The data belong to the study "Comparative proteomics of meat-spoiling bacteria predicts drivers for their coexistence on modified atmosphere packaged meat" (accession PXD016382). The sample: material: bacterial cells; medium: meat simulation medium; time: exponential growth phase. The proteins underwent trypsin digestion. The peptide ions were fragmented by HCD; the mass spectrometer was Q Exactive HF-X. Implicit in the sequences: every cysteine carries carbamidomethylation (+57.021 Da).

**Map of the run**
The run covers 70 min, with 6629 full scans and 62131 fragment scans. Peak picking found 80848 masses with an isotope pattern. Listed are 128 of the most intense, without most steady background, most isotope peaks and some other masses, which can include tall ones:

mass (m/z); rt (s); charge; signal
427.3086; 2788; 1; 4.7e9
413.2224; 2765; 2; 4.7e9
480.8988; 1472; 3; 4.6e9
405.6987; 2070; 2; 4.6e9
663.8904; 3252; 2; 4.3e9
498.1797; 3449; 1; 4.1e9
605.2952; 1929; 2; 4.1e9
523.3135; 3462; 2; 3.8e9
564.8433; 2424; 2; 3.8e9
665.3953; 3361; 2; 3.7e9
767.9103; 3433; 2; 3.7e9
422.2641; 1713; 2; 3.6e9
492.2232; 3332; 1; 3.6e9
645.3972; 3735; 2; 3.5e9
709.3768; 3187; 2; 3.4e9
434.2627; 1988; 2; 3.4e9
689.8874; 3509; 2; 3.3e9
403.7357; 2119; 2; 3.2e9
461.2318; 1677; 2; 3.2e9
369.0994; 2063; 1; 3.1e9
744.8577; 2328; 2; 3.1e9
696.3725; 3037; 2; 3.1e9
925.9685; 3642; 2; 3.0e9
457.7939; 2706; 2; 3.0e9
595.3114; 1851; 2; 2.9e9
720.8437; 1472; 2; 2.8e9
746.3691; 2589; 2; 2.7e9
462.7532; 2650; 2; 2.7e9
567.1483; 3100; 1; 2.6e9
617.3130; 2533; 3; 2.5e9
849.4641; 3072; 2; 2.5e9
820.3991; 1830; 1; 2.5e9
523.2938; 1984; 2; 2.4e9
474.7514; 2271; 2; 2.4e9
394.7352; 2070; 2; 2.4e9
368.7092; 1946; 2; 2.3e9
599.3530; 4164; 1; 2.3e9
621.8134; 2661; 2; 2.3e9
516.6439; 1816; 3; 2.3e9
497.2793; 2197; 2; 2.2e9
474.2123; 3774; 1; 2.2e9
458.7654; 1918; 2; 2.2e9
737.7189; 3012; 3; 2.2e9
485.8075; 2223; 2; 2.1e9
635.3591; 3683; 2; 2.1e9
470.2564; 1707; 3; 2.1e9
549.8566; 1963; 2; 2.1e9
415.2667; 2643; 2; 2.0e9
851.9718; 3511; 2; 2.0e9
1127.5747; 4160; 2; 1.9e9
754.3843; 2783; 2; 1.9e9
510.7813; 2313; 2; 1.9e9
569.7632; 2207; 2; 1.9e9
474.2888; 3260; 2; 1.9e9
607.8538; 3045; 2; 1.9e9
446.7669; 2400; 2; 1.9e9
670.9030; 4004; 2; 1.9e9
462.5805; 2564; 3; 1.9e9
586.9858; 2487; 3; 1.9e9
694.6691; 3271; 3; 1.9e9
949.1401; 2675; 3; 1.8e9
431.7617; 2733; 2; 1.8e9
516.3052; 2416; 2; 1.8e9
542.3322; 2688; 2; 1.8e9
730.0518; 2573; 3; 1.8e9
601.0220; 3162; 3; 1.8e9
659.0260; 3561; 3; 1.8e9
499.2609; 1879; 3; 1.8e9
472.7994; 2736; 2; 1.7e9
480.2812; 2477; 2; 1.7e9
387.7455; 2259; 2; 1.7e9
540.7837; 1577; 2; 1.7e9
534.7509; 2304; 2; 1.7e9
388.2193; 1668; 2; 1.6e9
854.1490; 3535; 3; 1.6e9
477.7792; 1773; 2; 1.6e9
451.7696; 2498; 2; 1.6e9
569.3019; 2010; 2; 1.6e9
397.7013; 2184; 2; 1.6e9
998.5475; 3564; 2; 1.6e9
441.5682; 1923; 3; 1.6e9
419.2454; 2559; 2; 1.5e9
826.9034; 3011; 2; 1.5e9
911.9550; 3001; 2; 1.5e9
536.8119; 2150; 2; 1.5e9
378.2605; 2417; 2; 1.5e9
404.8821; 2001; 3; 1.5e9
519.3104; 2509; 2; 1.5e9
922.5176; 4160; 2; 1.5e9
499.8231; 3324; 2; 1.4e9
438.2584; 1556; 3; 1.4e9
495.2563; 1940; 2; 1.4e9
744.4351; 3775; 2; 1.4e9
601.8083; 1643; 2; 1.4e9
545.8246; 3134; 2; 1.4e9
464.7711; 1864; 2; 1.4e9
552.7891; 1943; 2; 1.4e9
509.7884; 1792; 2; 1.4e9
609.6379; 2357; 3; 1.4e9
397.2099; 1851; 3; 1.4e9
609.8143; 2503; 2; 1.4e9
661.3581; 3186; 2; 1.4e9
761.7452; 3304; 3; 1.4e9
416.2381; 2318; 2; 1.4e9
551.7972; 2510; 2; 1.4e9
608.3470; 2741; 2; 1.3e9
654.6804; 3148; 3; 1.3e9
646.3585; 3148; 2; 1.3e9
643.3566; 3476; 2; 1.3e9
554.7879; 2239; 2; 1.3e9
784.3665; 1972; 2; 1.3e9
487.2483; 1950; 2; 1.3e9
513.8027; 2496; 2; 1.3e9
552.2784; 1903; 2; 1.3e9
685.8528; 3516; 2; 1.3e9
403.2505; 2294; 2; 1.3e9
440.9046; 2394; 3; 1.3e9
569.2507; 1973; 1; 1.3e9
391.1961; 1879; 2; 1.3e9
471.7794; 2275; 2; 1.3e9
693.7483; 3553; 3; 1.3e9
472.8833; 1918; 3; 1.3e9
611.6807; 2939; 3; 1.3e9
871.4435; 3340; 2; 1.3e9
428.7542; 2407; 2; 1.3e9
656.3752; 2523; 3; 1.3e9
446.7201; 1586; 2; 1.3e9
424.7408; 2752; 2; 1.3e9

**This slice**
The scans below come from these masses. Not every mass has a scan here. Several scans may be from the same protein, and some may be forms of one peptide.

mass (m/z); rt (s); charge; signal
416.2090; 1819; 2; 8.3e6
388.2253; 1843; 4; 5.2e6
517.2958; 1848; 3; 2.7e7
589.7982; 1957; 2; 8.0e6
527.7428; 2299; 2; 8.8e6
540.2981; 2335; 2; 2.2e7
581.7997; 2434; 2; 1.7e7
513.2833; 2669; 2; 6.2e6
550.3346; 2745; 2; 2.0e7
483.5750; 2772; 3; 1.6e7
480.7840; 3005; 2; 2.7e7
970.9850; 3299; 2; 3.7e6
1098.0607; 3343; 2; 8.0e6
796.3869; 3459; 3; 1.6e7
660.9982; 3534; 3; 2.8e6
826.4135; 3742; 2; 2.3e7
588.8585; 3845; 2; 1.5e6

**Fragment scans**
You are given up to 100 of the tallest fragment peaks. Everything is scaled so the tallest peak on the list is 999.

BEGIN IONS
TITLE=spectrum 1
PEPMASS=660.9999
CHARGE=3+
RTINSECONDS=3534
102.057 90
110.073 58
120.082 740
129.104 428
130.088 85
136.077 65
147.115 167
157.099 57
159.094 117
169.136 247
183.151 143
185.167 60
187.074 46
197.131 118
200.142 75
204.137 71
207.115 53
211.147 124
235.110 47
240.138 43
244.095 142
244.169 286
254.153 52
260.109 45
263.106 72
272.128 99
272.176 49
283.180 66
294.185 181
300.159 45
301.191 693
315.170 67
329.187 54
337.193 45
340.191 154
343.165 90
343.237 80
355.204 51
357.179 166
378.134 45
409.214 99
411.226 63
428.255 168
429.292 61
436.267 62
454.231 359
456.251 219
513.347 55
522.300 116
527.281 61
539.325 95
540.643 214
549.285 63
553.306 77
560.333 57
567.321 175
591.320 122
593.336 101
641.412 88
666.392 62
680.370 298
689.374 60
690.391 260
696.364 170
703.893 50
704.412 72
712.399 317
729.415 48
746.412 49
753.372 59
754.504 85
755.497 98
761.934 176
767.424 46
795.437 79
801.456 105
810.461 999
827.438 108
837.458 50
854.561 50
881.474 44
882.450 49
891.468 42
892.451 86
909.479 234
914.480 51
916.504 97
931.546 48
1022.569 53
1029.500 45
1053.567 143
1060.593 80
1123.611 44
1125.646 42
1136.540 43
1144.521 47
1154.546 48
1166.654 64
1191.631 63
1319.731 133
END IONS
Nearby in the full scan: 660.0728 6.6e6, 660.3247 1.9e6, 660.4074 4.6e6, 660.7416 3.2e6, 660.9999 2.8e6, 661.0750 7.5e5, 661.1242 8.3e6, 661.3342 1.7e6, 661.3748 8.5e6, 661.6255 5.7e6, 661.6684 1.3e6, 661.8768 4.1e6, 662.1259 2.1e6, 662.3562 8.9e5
ID: KADIYVFDDSFSALDFK
Assignment confidence: 0.99
Other contenders: n/a
Protein: ABC transporter ATP-binding protein (RAK27_01385, A0AAW9JX76)
Fragment assignments:
120.082,imm(F)
129.104,y1-H2O
680.370,y6
690.391,b6
294.185,y2
428.255,b4
147.115,y1
591.320,b5
522.300,y4
827.438,y7
593.336,y5
409.214,y3
130.088,y1-NH3
200.142,b2
315.170,b3
136.077,imm(Y)
411.226,b4-NH3
914.480,y8
837.458,b7
1154.546,b10
1144.521,y10
1029.500,y9
300.159,internal ADI
378.134,internal FDD
1136.540,b10-H2O
Probably co-isolated: VGNALPLENIPVGTVIHNIEMKPGK [z=4] - b2 157.099, y2 204.137, y3 301.191, y5 560.333, y6 689.374, y8 916.504, y9 1053.567, y10 1166.654

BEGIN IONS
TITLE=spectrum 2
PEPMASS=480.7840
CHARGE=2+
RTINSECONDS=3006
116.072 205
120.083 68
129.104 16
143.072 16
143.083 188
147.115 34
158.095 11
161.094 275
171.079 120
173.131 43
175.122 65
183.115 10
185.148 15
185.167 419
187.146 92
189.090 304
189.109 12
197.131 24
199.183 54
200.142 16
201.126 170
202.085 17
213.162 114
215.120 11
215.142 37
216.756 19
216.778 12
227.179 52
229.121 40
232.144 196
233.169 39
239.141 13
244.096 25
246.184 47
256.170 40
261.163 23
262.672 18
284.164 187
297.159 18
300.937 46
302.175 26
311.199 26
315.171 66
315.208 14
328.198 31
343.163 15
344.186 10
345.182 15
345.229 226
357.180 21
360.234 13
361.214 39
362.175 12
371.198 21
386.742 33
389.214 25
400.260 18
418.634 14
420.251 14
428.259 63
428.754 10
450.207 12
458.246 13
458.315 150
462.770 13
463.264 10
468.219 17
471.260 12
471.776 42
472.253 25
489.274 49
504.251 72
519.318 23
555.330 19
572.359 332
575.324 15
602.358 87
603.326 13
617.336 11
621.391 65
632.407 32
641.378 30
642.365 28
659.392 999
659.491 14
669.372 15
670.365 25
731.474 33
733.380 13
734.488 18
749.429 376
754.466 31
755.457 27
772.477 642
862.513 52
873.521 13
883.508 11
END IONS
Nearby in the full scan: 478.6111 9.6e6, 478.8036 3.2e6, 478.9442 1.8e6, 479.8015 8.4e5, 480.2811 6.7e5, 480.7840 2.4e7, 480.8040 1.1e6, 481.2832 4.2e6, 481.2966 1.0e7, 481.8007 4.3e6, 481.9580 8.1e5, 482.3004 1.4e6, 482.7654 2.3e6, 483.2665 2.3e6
ID: STLSNLLGR
Assignment confidence: 0.99
Other contenders: n/a
Protein: ABC transporter ATP-binding protein (RAK27_01385, A0AAW9JX76)
Fragment assignments:
659.392,y6
772.477,y7
572.359,y5
189.090,b2
161.094,a2
345.229,y3
232.144,y2
284.164,b3-H2O
201.126,internal LS
458.315,y4
171.079,b2-H2O
187.146,internal TL-CO
315.171,internal LSN
175.122,y1
428.259,y8-H2O²⁺
199.183,internal LL-CO
227.179,internal LL
173.131,internal LS-CO
471.776,prec-H2O²⁺
215.142,internal TL
386.742,y7²⁺
754.466,y7-H2O
641.378,y6-H2O
642.365,y6-NH3
755.457,y7-NH3
302.175,b3
197.131,internal TL-H2O
371.198,b4-H2O
555.330,y5-NH3
297.159,internal LSN-H2O
202.085,internal SN
873.521,y8
158.095,y1-NH3
215.120,y2-NH3
183.115,internal LS-H2O
428.754,y8-NH3²⁺
Probably co-isolated: VIFLQDVK [z=2] - y1 147.115, b2 213.162, y2 246.184, b3 360.234, y3 361.214, y4 489.274, y5 602.358, y6 749.429, y7 862.513

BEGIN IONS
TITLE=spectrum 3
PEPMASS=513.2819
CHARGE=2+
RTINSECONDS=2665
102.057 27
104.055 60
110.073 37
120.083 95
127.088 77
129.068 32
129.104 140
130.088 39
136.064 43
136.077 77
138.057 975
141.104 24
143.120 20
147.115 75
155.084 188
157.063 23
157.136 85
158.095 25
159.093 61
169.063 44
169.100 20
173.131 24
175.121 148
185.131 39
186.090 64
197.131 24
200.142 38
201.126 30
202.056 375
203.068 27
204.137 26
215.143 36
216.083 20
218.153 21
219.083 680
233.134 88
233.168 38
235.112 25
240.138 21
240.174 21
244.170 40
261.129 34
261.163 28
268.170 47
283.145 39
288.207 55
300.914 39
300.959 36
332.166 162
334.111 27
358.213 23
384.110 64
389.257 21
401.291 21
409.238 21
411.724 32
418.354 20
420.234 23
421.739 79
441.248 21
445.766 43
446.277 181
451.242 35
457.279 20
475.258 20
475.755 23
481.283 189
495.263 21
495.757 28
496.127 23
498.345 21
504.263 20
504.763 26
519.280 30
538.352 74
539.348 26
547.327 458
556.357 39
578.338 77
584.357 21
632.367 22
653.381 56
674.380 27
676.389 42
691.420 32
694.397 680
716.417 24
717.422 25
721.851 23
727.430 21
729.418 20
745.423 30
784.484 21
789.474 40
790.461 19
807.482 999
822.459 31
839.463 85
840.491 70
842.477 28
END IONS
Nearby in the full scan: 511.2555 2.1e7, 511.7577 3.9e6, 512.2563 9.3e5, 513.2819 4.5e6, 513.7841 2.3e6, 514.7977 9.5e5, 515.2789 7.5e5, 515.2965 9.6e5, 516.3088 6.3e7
ID: AM(+15.99)LFTGTIR
Assignment confidence: 0.99
Other contenders: n/a
Protein: ABC transporter ATP-binding protein (RAK27_01385, A0AAW9JX76)
Fragment assignments:
807.482,y7
694.397,y6
219.083,b2
547.327,y5
481.283,prec-CH4SO²⁺
155.084,b2-CH4SO
446.277,y4
332.166,b3
175.121,y1
120.083,imm(F)
233.134,internal M(+15.99)L-CO
104.055,imm(M)
288.207,y2
268.170,b3-CH4SO
676.389,y6-H2O
789.474,y7-H2O
233.168,internal LF-CO
215.143,internal TI
261.129,internal M(+15.99)L
261.163,internal LF
158.095,y1-NH3
197.131,internal TI-H2O
389.257,y3
790.461,y7-NH3

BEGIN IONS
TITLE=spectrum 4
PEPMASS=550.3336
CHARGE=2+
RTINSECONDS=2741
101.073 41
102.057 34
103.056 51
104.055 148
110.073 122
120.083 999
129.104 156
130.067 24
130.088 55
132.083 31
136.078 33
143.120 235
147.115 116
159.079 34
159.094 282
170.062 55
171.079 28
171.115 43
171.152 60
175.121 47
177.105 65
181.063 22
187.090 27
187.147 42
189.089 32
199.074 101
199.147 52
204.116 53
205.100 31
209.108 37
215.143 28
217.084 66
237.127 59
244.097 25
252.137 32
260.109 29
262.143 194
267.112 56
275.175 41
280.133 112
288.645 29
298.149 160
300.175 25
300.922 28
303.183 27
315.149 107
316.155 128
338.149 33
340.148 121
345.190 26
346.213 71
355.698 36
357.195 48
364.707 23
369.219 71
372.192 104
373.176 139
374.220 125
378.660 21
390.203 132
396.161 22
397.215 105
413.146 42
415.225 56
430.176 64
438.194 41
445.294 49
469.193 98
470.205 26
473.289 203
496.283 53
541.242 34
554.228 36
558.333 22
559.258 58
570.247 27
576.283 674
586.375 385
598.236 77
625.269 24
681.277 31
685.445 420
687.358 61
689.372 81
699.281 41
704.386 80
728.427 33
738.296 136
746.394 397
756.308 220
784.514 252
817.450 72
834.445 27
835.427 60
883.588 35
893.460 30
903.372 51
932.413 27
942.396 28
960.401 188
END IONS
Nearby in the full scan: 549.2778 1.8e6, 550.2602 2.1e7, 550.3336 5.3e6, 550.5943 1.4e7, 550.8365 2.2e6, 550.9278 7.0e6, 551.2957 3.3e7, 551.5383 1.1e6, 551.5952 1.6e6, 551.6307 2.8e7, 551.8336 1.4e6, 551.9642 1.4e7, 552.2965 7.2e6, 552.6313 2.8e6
ID: ESVVVLVAQR
Assignment confidence: 0.99
Other contenders: n/a
Protein: ABC transporter ATP-binding protein (RAK27_01385, A0AAW9JX76)
Fragment assignments:
685.445,y6
586.375,y5
784.514,y7
473.289,y4
316.155,b3
374.220,y3
397.215,b4-H2O
199.074,b2-H2O
217.084,b2
415.225,b4
496.283,b5-H2O
357.195,y3-NH3
175.121,y1
101.073,imm(Q)
883.588,y8
102.057,a1
189.089,a2
303.183,y2
Probably co-isolated: MAHEETGFGIWQDK [z=3] - y1 147.115, y2 262.143, b3 340.148, y3 390.203, b4 469.193, y4 576.283, b5 598.236, y5 689.372, y6 746.394, b7 756.308, y7 893.460, b9 960.401

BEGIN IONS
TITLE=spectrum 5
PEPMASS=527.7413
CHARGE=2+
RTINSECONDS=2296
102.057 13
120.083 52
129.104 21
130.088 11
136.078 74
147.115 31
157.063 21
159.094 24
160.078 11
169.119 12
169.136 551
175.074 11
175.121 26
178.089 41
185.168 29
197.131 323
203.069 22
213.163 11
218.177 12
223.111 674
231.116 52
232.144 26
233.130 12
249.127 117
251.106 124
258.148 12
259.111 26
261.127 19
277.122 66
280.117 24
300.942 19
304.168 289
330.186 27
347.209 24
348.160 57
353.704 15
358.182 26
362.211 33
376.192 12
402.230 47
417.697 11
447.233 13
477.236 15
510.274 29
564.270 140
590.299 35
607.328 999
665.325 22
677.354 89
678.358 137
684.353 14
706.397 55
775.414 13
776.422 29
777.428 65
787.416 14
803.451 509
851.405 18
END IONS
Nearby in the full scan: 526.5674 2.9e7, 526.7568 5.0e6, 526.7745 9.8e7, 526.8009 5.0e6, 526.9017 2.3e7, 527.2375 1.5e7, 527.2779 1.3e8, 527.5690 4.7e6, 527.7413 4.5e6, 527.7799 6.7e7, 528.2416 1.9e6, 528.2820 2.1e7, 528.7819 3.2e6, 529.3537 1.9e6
ID: no confident match

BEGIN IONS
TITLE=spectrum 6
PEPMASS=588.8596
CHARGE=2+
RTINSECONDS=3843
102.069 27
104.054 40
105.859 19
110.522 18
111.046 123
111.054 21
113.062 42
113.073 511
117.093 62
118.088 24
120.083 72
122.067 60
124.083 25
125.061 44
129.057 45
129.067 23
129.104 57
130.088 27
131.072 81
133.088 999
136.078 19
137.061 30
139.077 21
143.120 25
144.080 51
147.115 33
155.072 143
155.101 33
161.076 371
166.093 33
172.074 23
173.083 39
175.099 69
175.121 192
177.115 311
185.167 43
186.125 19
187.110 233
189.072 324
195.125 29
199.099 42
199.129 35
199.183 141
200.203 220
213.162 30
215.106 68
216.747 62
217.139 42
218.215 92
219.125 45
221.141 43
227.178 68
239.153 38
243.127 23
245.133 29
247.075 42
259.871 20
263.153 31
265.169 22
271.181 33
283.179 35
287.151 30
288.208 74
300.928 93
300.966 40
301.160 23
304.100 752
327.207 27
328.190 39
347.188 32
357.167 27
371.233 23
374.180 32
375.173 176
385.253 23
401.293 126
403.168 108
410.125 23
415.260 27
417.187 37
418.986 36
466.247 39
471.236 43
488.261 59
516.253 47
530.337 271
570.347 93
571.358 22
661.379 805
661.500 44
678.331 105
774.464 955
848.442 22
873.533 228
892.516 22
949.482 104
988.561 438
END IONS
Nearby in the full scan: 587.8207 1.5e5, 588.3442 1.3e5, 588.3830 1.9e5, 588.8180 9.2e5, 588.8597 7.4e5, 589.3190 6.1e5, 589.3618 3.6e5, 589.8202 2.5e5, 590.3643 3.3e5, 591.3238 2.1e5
ID: no peptide assigned

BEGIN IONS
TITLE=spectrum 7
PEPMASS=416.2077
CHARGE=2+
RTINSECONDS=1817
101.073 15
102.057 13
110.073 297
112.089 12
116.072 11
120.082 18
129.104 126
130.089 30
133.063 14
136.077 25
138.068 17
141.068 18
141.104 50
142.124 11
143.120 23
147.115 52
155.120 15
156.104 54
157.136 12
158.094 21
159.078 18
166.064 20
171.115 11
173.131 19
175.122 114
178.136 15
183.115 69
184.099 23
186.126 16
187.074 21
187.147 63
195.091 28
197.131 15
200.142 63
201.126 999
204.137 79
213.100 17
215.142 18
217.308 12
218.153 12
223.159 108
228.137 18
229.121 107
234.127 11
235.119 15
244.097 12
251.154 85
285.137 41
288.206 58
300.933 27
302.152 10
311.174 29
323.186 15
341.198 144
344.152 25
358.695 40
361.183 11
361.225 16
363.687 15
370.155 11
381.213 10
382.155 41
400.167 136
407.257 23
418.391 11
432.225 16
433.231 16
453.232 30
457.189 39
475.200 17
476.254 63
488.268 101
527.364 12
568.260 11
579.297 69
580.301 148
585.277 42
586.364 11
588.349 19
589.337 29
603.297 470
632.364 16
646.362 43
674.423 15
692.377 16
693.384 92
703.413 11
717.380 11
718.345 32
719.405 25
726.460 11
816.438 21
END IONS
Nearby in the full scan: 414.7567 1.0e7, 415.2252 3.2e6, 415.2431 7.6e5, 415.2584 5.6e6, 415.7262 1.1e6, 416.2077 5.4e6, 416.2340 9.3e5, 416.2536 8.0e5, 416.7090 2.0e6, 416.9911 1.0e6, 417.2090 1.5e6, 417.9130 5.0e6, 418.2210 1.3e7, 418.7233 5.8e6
ID: DIDFHGK
Assignment confidence: 0.99
Other contenders: n/a
Protein: ABC transporter ATP-binding protein (RAK27_01385, A0AAW9JX76)
Fragment assignments:
201.126,a2
603.297,y5
110.073,imm(H)
341.198,y3
400.167,internal DFH
129.104,y1-H2O
229.121,b2
488.268,y4
204.137,y2
147.115,y1
285.137,internal FH
358.695,y6²⁺
457.189,internal DFHG
130.089,y1-NH3
195.091,internal HG
344.152,b3
120.082,imm(F)
186.126,y2-H2O
323.186,y3-H2O
302.152,y5²⁺
Probably co-isolated: ADGIDVSR [z=2] - y1 175.122, b2 187.074, b3 244.097, y3 361.225, y4 476.254, y5 589.337, y6 646.362

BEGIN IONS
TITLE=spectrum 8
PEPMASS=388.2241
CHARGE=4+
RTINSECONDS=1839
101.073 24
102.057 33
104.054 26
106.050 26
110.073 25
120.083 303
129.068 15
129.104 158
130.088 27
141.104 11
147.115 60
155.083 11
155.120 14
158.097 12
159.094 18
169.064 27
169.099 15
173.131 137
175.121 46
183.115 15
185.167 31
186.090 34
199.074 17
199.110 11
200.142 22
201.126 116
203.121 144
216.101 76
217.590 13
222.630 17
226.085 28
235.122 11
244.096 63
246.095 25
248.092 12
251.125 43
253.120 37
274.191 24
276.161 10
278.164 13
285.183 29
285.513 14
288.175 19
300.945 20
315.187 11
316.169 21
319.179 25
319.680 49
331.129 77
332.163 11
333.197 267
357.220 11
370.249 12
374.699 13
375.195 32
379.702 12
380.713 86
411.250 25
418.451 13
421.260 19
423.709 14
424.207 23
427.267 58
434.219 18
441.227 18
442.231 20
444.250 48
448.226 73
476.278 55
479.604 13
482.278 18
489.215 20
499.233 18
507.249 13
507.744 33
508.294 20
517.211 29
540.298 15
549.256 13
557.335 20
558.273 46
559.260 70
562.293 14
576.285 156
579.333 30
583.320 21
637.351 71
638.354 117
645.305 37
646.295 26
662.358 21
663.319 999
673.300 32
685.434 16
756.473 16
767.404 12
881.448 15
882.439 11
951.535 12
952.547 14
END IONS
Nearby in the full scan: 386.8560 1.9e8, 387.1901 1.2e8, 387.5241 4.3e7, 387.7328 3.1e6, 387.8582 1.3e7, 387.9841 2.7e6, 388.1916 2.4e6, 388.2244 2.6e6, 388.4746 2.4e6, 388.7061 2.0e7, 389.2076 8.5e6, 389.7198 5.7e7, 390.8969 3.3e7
ID: IKDPENPAKLPAEK
Assignment confidence: 0.90
Other contenders: n/a
Protein: ABC transporter ATP-binding protein (RAK27_01385, A0AAW9JX76)
Fragment assignments:
129.104,y1-H2O
147.115,y1
427.267,y8²⁺
444.250,y4
102.057,imm(E)
285.183,y8³⁺
130.088,y1-NH3
583.320,b5
557.335,y5
222.630,y4²⁺
685.434,y6
756.473,y7
540.298,y10-NH3²⁺
479.604,y13³⁺
357.220,b3
276.161,y2

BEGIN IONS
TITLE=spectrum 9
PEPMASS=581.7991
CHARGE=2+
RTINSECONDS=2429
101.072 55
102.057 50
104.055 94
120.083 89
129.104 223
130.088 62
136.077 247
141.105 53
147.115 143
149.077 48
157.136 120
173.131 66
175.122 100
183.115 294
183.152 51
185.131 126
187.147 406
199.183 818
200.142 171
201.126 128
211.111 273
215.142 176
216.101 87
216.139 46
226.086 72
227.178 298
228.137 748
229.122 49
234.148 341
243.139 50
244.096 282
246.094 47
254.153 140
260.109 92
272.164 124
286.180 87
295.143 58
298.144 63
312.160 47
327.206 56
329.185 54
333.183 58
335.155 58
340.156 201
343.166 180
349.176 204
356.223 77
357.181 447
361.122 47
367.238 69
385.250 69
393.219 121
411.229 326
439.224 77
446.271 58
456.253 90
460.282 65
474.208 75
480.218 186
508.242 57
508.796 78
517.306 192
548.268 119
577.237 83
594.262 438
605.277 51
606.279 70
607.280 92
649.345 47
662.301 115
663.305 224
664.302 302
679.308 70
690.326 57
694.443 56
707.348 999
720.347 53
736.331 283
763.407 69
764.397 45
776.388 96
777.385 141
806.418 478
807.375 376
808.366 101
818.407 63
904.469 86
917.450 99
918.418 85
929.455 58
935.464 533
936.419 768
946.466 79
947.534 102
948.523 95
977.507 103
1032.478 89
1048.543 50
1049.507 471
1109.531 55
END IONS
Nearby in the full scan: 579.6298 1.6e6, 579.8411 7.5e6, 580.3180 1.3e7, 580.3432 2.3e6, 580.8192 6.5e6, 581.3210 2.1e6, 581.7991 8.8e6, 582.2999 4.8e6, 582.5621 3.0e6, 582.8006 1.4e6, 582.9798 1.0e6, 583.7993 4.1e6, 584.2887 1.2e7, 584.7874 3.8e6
ID: INEVLNMDSK
Assignment confidence: 0.99
Other contenders: n/a
Protein: ABC transporter ATP-binding protein (RAK27_01385, A0AAW9JX76)
Fragment assignments:
707.348,y6
228.137,b2
935.464,y8
806.418,y7
1049.507,y9
357.181,b3
594.262,y5
234.148,y2
211.111,b2-NH3
129.104,y1-H2O
349.176,y3
340.156,b3-NH3
480.218,y4
343.166,internal NEV
200.142,a2
147.115,y1
917.450,y8-H2O
104.055,imm(M)
456.253,b4
1032.478,y9-NH3
577.237,y5-NH3
439.224,b4-NH3
474.208,internal LNMD
130.088,y1-NH3
929.455,b8
690.326,y6-NH3
327.206,internal VLN
329.185,a3
102.057,imm(E)
361.122,internal NMD
216.139,y2-H2O
Probably co-isolated: LIEAGMNVCR [z=2] - y1 175.122, b2 227.178, y2 335.155, b3 356.223, y4 548.268, y5 679.308, y6 736.331, y7 807.375, y8 936.419

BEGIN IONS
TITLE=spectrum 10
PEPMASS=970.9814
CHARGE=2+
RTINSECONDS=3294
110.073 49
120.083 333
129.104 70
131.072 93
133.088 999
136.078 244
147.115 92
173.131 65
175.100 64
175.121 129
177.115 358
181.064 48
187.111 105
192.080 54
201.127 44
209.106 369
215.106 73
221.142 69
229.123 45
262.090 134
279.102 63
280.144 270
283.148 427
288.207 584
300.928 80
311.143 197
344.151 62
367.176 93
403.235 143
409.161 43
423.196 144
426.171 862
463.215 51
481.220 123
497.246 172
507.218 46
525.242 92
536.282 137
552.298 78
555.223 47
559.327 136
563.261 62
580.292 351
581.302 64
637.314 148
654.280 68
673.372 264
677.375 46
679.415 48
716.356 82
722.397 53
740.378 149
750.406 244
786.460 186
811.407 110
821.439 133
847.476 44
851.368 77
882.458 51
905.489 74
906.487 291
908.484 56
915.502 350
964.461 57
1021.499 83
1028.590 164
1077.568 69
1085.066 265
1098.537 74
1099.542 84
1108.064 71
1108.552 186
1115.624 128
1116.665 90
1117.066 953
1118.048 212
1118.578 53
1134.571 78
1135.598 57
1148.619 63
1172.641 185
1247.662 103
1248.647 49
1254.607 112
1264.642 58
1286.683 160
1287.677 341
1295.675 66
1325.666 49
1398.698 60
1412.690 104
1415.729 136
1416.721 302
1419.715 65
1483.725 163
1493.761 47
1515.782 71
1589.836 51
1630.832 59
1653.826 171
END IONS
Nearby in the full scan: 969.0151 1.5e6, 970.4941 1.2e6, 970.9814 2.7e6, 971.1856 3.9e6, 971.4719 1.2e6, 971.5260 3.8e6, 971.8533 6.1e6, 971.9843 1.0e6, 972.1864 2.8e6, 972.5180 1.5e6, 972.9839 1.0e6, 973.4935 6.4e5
ID: FYDVEN(+0.98)GSIEINGVDIR
Assignment confidence: 0.98
Other contenders: n/a
Protein: ABC transporter ATP-binding protein (RAK27_01385, A0AAW9JX76)
Fragment assignments:
426.171,b3
288.207,y2
283.148,a2
915.502,y8
1287.677,y12
120.083,imm(F)
1416.721,y13
673.372,y6
136.078,imm(Y)
311.143,b2
786.460,y7
1172.641,y11
497.246,a4
1028.590,y9
403.235,y3
559.327,y5
175.121,y1
1115.624,y10
525.242,b4
1515.782,y14
654.280,b5
344.151,internal DVE
1398.698,y13-H2O
507.218,internal YDVE

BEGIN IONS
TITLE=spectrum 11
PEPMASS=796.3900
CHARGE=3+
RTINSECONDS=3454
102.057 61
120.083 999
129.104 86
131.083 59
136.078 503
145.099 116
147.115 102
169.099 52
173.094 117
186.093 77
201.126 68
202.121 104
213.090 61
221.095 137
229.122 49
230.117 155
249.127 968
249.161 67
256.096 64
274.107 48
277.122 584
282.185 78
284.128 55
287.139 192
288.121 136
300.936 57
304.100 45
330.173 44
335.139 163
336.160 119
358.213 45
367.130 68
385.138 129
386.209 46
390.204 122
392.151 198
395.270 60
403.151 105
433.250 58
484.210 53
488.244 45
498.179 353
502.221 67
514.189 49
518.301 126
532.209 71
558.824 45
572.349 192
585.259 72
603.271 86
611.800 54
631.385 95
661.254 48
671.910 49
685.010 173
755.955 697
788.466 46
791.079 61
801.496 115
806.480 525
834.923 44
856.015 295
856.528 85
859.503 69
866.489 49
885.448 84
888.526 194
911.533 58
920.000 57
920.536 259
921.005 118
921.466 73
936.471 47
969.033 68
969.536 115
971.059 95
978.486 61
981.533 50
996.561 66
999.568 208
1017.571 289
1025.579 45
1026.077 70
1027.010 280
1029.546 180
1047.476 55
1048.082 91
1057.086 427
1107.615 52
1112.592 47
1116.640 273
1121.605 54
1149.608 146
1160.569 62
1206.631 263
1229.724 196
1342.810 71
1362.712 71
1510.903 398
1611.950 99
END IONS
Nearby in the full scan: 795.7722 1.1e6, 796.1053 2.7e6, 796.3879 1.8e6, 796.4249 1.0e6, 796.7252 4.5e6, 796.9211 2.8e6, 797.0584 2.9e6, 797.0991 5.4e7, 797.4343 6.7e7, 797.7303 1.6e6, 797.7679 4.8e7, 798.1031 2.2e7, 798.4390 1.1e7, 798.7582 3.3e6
ID: YGNPDATDEELWHALEIAQSK
Assignment confidence: 0.90
Other contenders: n/a
Protein: ABC transporter ATP-binding protein (RAK27_01385, A0AAW9JX76)
Fragment assignments:
136.078,imm(Y)
1027.010,y18²⁺
685.010,y18³⁺
335.139,b3
221.095,b2
173.094,y3-NH3²⁺
147.115,y1
129.104,y1-H2O
885.448,y15²⁺
859.503,y8
996.561,y9
102.057,imm(E)
978.486,y17²⁺
433.250,y4
788.466,y7
834.923,y14²⁺
Probably co-isolated: FEDGTEVTPALLVESGIIKNEK [z=3] - b2 277.122, y3 390.204, b3 392.151, y4 518.301, y5 631.385, y7 801.496, y8 888.526, y9 1017.571, b10 1047.476, y10 1116.640, b11 1160.569, y11 1229.724, y12 1342.810, y14 1510.903, y15 1611.950

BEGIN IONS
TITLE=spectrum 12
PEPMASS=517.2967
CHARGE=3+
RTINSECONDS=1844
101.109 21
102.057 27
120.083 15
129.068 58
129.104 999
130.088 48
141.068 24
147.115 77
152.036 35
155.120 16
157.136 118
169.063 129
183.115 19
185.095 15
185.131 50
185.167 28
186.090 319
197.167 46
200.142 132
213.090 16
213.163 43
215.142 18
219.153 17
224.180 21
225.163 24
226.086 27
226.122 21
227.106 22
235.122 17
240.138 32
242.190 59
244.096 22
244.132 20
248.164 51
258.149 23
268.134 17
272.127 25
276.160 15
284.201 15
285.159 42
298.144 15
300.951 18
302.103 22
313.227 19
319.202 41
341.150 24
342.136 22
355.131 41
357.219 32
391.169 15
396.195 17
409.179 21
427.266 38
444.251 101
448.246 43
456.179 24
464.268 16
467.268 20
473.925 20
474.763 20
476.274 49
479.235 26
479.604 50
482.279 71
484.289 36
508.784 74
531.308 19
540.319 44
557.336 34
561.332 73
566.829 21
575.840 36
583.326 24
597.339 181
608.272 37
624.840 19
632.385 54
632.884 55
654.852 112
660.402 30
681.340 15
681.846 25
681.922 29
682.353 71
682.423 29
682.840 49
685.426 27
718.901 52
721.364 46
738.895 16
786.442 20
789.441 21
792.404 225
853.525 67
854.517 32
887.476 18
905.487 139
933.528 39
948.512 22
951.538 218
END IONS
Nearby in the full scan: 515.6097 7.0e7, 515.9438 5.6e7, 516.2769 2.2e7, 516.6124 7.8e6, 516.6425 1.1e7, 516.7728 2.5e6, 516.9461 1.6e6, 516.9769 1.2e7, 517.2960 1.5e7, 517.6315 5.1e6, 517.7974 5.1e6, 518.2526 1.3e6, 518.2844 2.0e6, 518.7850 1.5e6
Same neutral mass as scan 8, at another charge and at about the same time. The peaks in common include that scan's b3, y1, y2, y4, y5, y8²⁺ and y13³⁺.
ID: IKDPENPAKLPAEK
Assignment confidence: 0.99
Other contenders: n/a
Protein: ABC transporter ATP-binding protein (RAK27_01385, A0AAW9JX76)
Fragment assignments:
129.104,y1-H2O
597.339,y11²⁺
654.852,y12²⁺
444.251,y4
147.115,y1
853.525,y8
242.190,b2
718.901,y13²⁺
479.604,y13³⁺
130.088,y1-NH3
427.266,y8²⁺
484.289,y9²⁺
557.336,y5
357.219,b3
102.057,imm(E)
225.163,b2-NH3
258.149,y2-H2O
224.180,b2-H2O
101.109,imm(K)
276.160,y2
Probably co-isolated: GQVLAKPGTITPHTK [z=3] - b2 186.090, y2 248.164, b3 285.159, y4 482.279, y5 583.326, y9 951.538

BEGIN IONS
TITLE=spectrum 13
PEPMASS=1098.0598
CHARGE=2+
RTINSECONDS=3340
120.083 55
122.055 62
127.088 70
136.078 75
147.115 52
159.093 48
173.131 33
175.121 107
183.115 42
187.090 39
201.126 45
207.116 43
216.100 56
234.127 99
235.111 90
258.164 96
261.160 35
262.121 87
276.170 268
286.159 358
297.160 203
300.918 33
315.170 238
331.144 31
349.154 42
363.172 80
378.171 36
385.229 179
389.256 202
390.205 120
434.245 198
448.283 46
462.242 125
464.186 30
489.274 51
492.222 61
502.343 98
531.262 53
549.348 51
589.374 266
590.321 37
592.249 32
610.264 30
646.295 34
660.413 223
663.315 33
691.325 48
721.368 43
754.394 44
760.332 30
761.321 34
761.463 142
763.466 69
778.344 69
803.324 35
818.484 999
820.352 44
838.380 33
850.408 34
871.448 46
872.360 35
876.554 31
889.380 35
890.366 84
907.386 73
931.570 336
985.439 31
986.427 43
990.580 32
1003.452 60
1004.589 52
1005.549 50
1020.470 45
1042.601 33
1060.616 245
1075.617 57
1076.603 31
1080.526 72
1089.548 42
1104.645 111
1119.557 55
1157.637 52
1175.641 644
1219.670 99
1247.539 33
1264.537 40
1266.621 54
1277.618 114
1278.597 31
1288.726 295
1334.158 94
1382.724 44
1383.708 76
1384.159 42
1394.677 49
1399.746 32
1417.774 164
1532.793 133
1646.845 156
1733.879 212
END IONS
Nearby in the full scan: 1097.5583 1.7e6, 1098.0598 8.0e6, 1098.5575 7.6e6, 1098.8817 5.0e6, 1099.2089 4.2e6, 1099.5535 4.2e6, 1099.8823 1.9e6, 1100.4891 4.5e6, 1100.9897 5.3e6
ID: VTNFSNDEIDEIGTASLITR
Assignment confidence: 0.99
Other contenders: n/a
Protein: ABC transporter ATP-binding protein (RAK27_01385, A0AAW9JX76)
Fragment assignments:
818.484,y8
1175.641,y11
931.570,y9
1288.726,y12
276.170,y2
589.374,y5
1060.616,y10
315.170,b3
660.413,y6
1733.879,y16
297.160,b3-H2O
389.256,y3
434.245,a4
1417.774,y13
1646.845,y15
761.463,y7
1532.793,y14
462.242,b4
175.121,y1
234.127,internal NF-CO
502.343,y4
235.111,internal FS
262.121,internal NF
890.366,b8-NH3
363.172,internal TNF
907.386,b8
778.344,b7
1003.452,b9-NH3
216.100,internal TN
120.083,imm(F)
531.262,b5-H2O
1157.637,y11-H2O
1020.470,b9
201.126,b2
207.116,internal FS-CO
349.154,internal NFS
1089.548,prec-NH3²⁺
183.115,b2-H2O
889.380,b8-H2O
761.321,b7-NH3
646.295,b6-NH3
173.131,a2
663.315,b6
1042.601,y10-H2O
331.144,internal NFS-H2O
760.332,b7-H2O
464.186,internal FSND

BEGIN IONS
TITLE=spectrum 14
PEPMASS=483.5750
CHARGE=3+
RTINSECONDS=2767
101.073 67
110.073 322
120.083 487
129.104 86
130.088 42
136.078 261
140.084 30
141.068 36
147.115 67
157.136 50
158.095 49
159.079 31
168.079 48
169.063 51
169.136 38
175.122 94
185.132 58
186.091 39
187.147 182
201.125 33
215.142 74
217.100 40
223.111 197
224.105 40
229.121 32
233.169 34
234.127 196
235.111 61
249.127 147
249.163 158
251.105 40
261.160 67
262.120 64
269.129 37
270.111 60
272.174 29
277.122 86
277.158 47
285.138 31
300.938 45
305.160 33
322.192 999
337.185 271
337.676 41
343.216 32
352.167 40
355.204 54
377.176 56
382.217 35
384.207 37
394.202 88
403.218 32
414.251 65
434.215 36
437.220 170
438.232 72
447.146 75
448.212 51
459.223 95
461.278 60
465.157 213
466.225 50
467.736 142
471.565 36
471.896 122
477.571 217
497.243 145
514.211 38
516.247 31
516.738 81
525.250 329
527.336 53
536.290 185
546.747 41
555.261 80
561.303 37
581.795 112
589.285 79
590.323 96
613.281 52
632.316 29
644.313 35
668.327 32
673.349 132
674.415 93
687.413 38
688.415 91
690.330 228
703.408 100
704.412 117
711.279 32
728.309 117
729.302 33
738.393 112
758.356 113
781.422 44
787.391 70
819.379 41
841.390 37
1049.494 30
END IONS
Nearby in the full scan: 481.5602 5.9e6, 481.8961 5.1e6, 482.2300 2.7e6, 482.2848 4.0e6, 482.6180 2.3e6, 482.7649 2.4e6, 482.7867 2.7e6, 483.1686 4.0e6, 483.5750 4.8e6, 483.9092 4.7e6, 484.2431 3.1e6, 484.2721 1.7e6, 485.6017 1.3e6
ID: QGTLDFNHVDFR
Assignment confidence: 0.99
Other contenders: n/a
Protein: ABC transporter ATP-binding protein (RAK27_01385, A0AAW9JX76)
Fragment assignments:
322.192,y2
120.083,imm(F)
525.250,y8²⁺
110.073,imm(H)
477.571,prec-H2O³⁺
536.290,y4
187.147,internal TL-CO
437.220,y3
497.243,b5-H2O
467.736,y7²⁺
673.349,y5
758.356,b7-H2O
581.795,y9²⁺
459.223,y7-NH3²⁺
175.122,y1
394.202,y6²⁺
516.738,y8-NH3²⁺
555.261,b10-H2O²⁺
215.142,internal TL
787.391,y6
101.073,a1
270.111,b3-NH3
169.063,b2-NH3
448.212,b8-H2O²⁺
158.095,a2
168.079,b2-H2O
352.167,internal HVD
186.091,b2
514.211,internal DFNH
269.129,b3-H2O
141.068,internal GT-H2O
382.217,b4-H2O
644.313,b6-H2O
201.125,internal LD-CO
229.121,internal LD
159.079,internal GT
516.247,y8-H2O²⁺
1049.494,y8
632.316,y10²⁺
Probably co-isolated: NFIESLGGK [z=2] - y1 147.115, y3 261.160, b2 262.120, y5 461.278, y6 590.323, y7 703.408

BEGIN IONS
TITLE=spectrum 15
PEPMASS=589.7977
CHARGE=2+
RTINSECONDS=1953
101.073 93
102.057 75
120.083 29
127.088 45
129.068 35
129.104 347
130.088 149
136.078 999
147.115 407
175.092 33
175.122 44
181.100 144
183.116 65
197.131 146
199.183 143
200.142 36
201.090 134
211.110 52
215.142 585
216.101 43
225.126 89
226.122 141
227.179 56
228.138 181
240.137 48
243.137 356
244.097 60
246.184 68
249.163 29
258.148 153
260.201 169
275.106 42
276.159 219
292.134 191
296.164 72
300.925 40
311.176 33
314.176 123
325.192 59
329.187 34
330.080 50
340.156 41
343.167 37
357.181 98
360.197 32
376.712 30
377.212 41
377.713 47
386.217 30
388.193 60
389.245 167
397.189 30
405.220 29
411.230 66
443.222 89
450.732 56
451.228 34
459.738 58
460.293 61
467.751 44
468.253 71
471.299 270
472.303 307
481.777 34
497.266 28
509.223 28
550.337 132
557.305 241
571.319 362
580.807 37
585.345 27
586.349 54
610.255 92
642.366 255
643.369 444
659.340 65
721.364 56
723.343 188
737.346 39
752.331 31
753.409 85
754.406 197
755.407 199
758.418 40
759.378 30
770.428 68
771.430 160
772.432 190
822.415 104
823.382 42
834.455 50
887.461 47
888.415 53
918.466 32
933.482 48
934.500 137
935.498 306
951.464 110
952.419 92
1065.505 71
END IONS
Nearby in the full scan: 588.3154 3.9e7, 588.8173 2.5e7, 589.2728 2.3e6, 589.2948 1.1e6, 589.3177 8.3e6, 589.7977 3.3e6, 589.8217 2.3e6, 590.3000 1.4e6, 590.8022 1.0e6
Relative to scan 9, this peptide measures about 16.00 Da heavier. Shared peaks include that scan's b2, b3 and y1. Shifted by that mass: scan 9's y5 to 610.255, y6 to 723.343, y7 to 822.415, y8 to 951.464, y9 to 1065.505.
ID: INEVLNM(+15.99)DSK
Assignment confidence: 0.90
Other contenders: n/a
Protein: ABC transporter ATP-binding protein (RAK27_01385, A0AAW9JX76)
Fragment assignments:
147.115,y1
129.104,y1-H2O
723.343,y6
228.138,b2
130.088,y1-NH3
951.464,y8
822.415,y7
357.181,b3
610.255,y5
102.057,imm(E)
1065.505,y9
211.110,b2-NH3
887.461,y8-CH4SO
340.156,b3-NH3
758.418,y7-CH4SO
200.142,a2
329.187,a3
Probably co-isolated: ELYQGNPQVK [z=2] - b2 243.137, y2 246.184, y4 471.299, y5 585.345, y6 642.366, y7 770.428

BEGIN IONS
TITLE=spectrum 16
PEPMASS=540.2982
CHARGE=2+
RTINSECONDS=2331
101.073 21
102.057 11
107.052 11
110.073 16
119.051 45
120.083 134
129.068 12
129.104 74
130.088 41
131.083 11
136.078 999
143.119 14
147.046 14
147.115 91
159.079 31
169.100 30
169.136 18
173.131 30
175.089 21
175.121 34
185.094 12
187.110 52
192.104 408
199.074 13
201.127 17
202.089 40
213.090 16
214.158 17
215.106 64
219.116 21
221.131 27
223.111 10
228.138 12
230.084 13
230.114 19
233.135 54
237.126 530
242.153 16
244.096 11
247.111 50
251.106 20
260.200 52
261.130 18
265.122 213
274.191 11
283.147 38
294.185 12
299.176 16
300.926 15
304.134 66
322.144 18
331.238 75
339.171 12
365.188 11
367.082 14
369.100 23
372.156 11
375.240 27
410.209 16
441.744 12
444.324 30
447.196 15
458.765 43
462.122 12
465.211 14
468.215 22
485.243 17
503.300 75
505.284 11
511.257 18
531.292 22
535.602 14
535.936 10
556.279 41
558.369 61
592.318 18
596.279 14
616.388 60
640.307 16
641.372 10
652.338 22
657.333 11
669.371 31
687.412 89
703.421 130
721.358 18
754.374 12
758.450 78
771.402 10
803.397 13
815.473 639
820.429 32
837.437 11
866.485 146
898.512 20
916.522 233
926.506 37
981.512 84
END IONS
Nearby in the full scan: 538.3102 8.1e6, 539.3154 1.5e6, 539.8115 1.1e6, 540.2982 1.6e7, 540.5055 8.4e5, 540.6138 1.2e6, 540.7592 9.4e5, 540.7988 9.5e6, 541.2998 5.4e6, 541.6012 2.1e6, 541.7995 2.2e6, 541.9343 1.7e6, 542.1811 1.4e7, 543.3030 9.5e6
ID: YTGAENLALK
Assignment confidence: 0.99
Other contenders: n/a
Protein: ABC transporter ATP-binding protein (RAK27_01385, A0AAW9JX76)
Fragment assignments:
136.078,imm(Y)
815.473,y8
237.126,a2
916.522,y9
265.122,b2
147.115,y1
687.412,y6
758.450,y7
331.238,y3
129.104,y1-H2O
304.134,b3-H2O
558.369,y5
260.200,y2
247.111,b2-H2O
458.765,y9²⁺
130.088,y1-NH3
159.079,internal TG
444.324,y4
531.292,prec-H2O²⁺
101.073,internal GA-CO
898.512,y9-H2O
230.114,internal TGA
322.144,b3
299.176,internal NLA
129.068,internal GA
228.138,internal NL
102.057,imm(E)
131.083,internal TG-CO
244.096,internal EN
372.156,internal GAEN
Probably co-isolated: M(+15.99)IVESPNFK [z=2] - b2 261.130, y2 294.185, y4 505.284, y5 592.318, y6 721.358, y7 820.429

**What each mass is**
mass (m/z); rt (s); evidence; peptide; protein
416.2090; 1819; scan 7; DIDFHGK; ABC transporter ATP-binding protein (A0AAW9JX76)
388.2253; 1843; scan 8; IKDPENPAKLPAEK; ABC transporter ATP-binding protein (A0AAW9JX76)
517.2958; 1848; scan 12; IKDPENPAKLPAEK; ABC transporter ATP-binding protein (A0AAW9JX76)
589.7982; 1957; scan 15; INEVLNM(+15.99)DSK; ABC transporter ATP-binding protein (A0AAW9JX76)
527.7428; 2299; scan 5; unknown; -
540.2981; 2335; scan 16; YTGAENLALK; ABC transporter ATP-binding protein (A0AAW9JX76)
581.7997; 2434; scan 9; INEVLNMDSK; ABC transporter ATP-binding protein (A0AAW9JX76)
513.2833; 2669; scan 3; AM(+15.99)LFTGTIR; ABC transporter ATP-binding protein (A0AAW9JX76)
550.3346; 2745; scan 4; ESVVVLVAQR; ABC transporter ATP-binding protein (A0AAW9JX76)
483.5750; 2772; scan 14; QGTLDFNHVDFR; ABC transporter ATP-binding protein (A0AAW9JX76)
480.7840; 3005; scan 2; STLSNLLGR; ABC transporter ATP-binding protein (A0AAW9JX76)
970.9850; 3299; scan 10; FYDVEN(+0.98)GSIEINGVDIR; ABC transporter ATP-binding protein (A0AAW9JX76)
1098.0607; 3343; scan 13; VTNFSNDEIDEIGTASLITR; ABC transporter ATP-binding protein (A0AAW9JX76)
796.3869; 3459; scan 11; YGNPDATDEELWHALEIAQSK; ABC transporter ATP-binding protein (A0AAW9JX76)
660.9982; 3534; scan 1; KADIYVFDDSFSALDFK; ABC transporter ATP-binding protein (A0AAW9JX76)
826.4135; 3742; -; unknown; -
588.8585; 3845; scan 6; unknown; -

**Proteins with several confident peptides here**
- Scans 1, 2, 3, 4, 7, 8, 9, 10, 11, 12, 13, 14, 15 and 16: 12 peptides of ABC transporter ATP-binding protein (RAK27_01385, A0AAW9JX76). These scans cover residues 94-113, 304-356, 372-397, 415-423, 428-448, 486-502 and 517-526 of its 573 residues.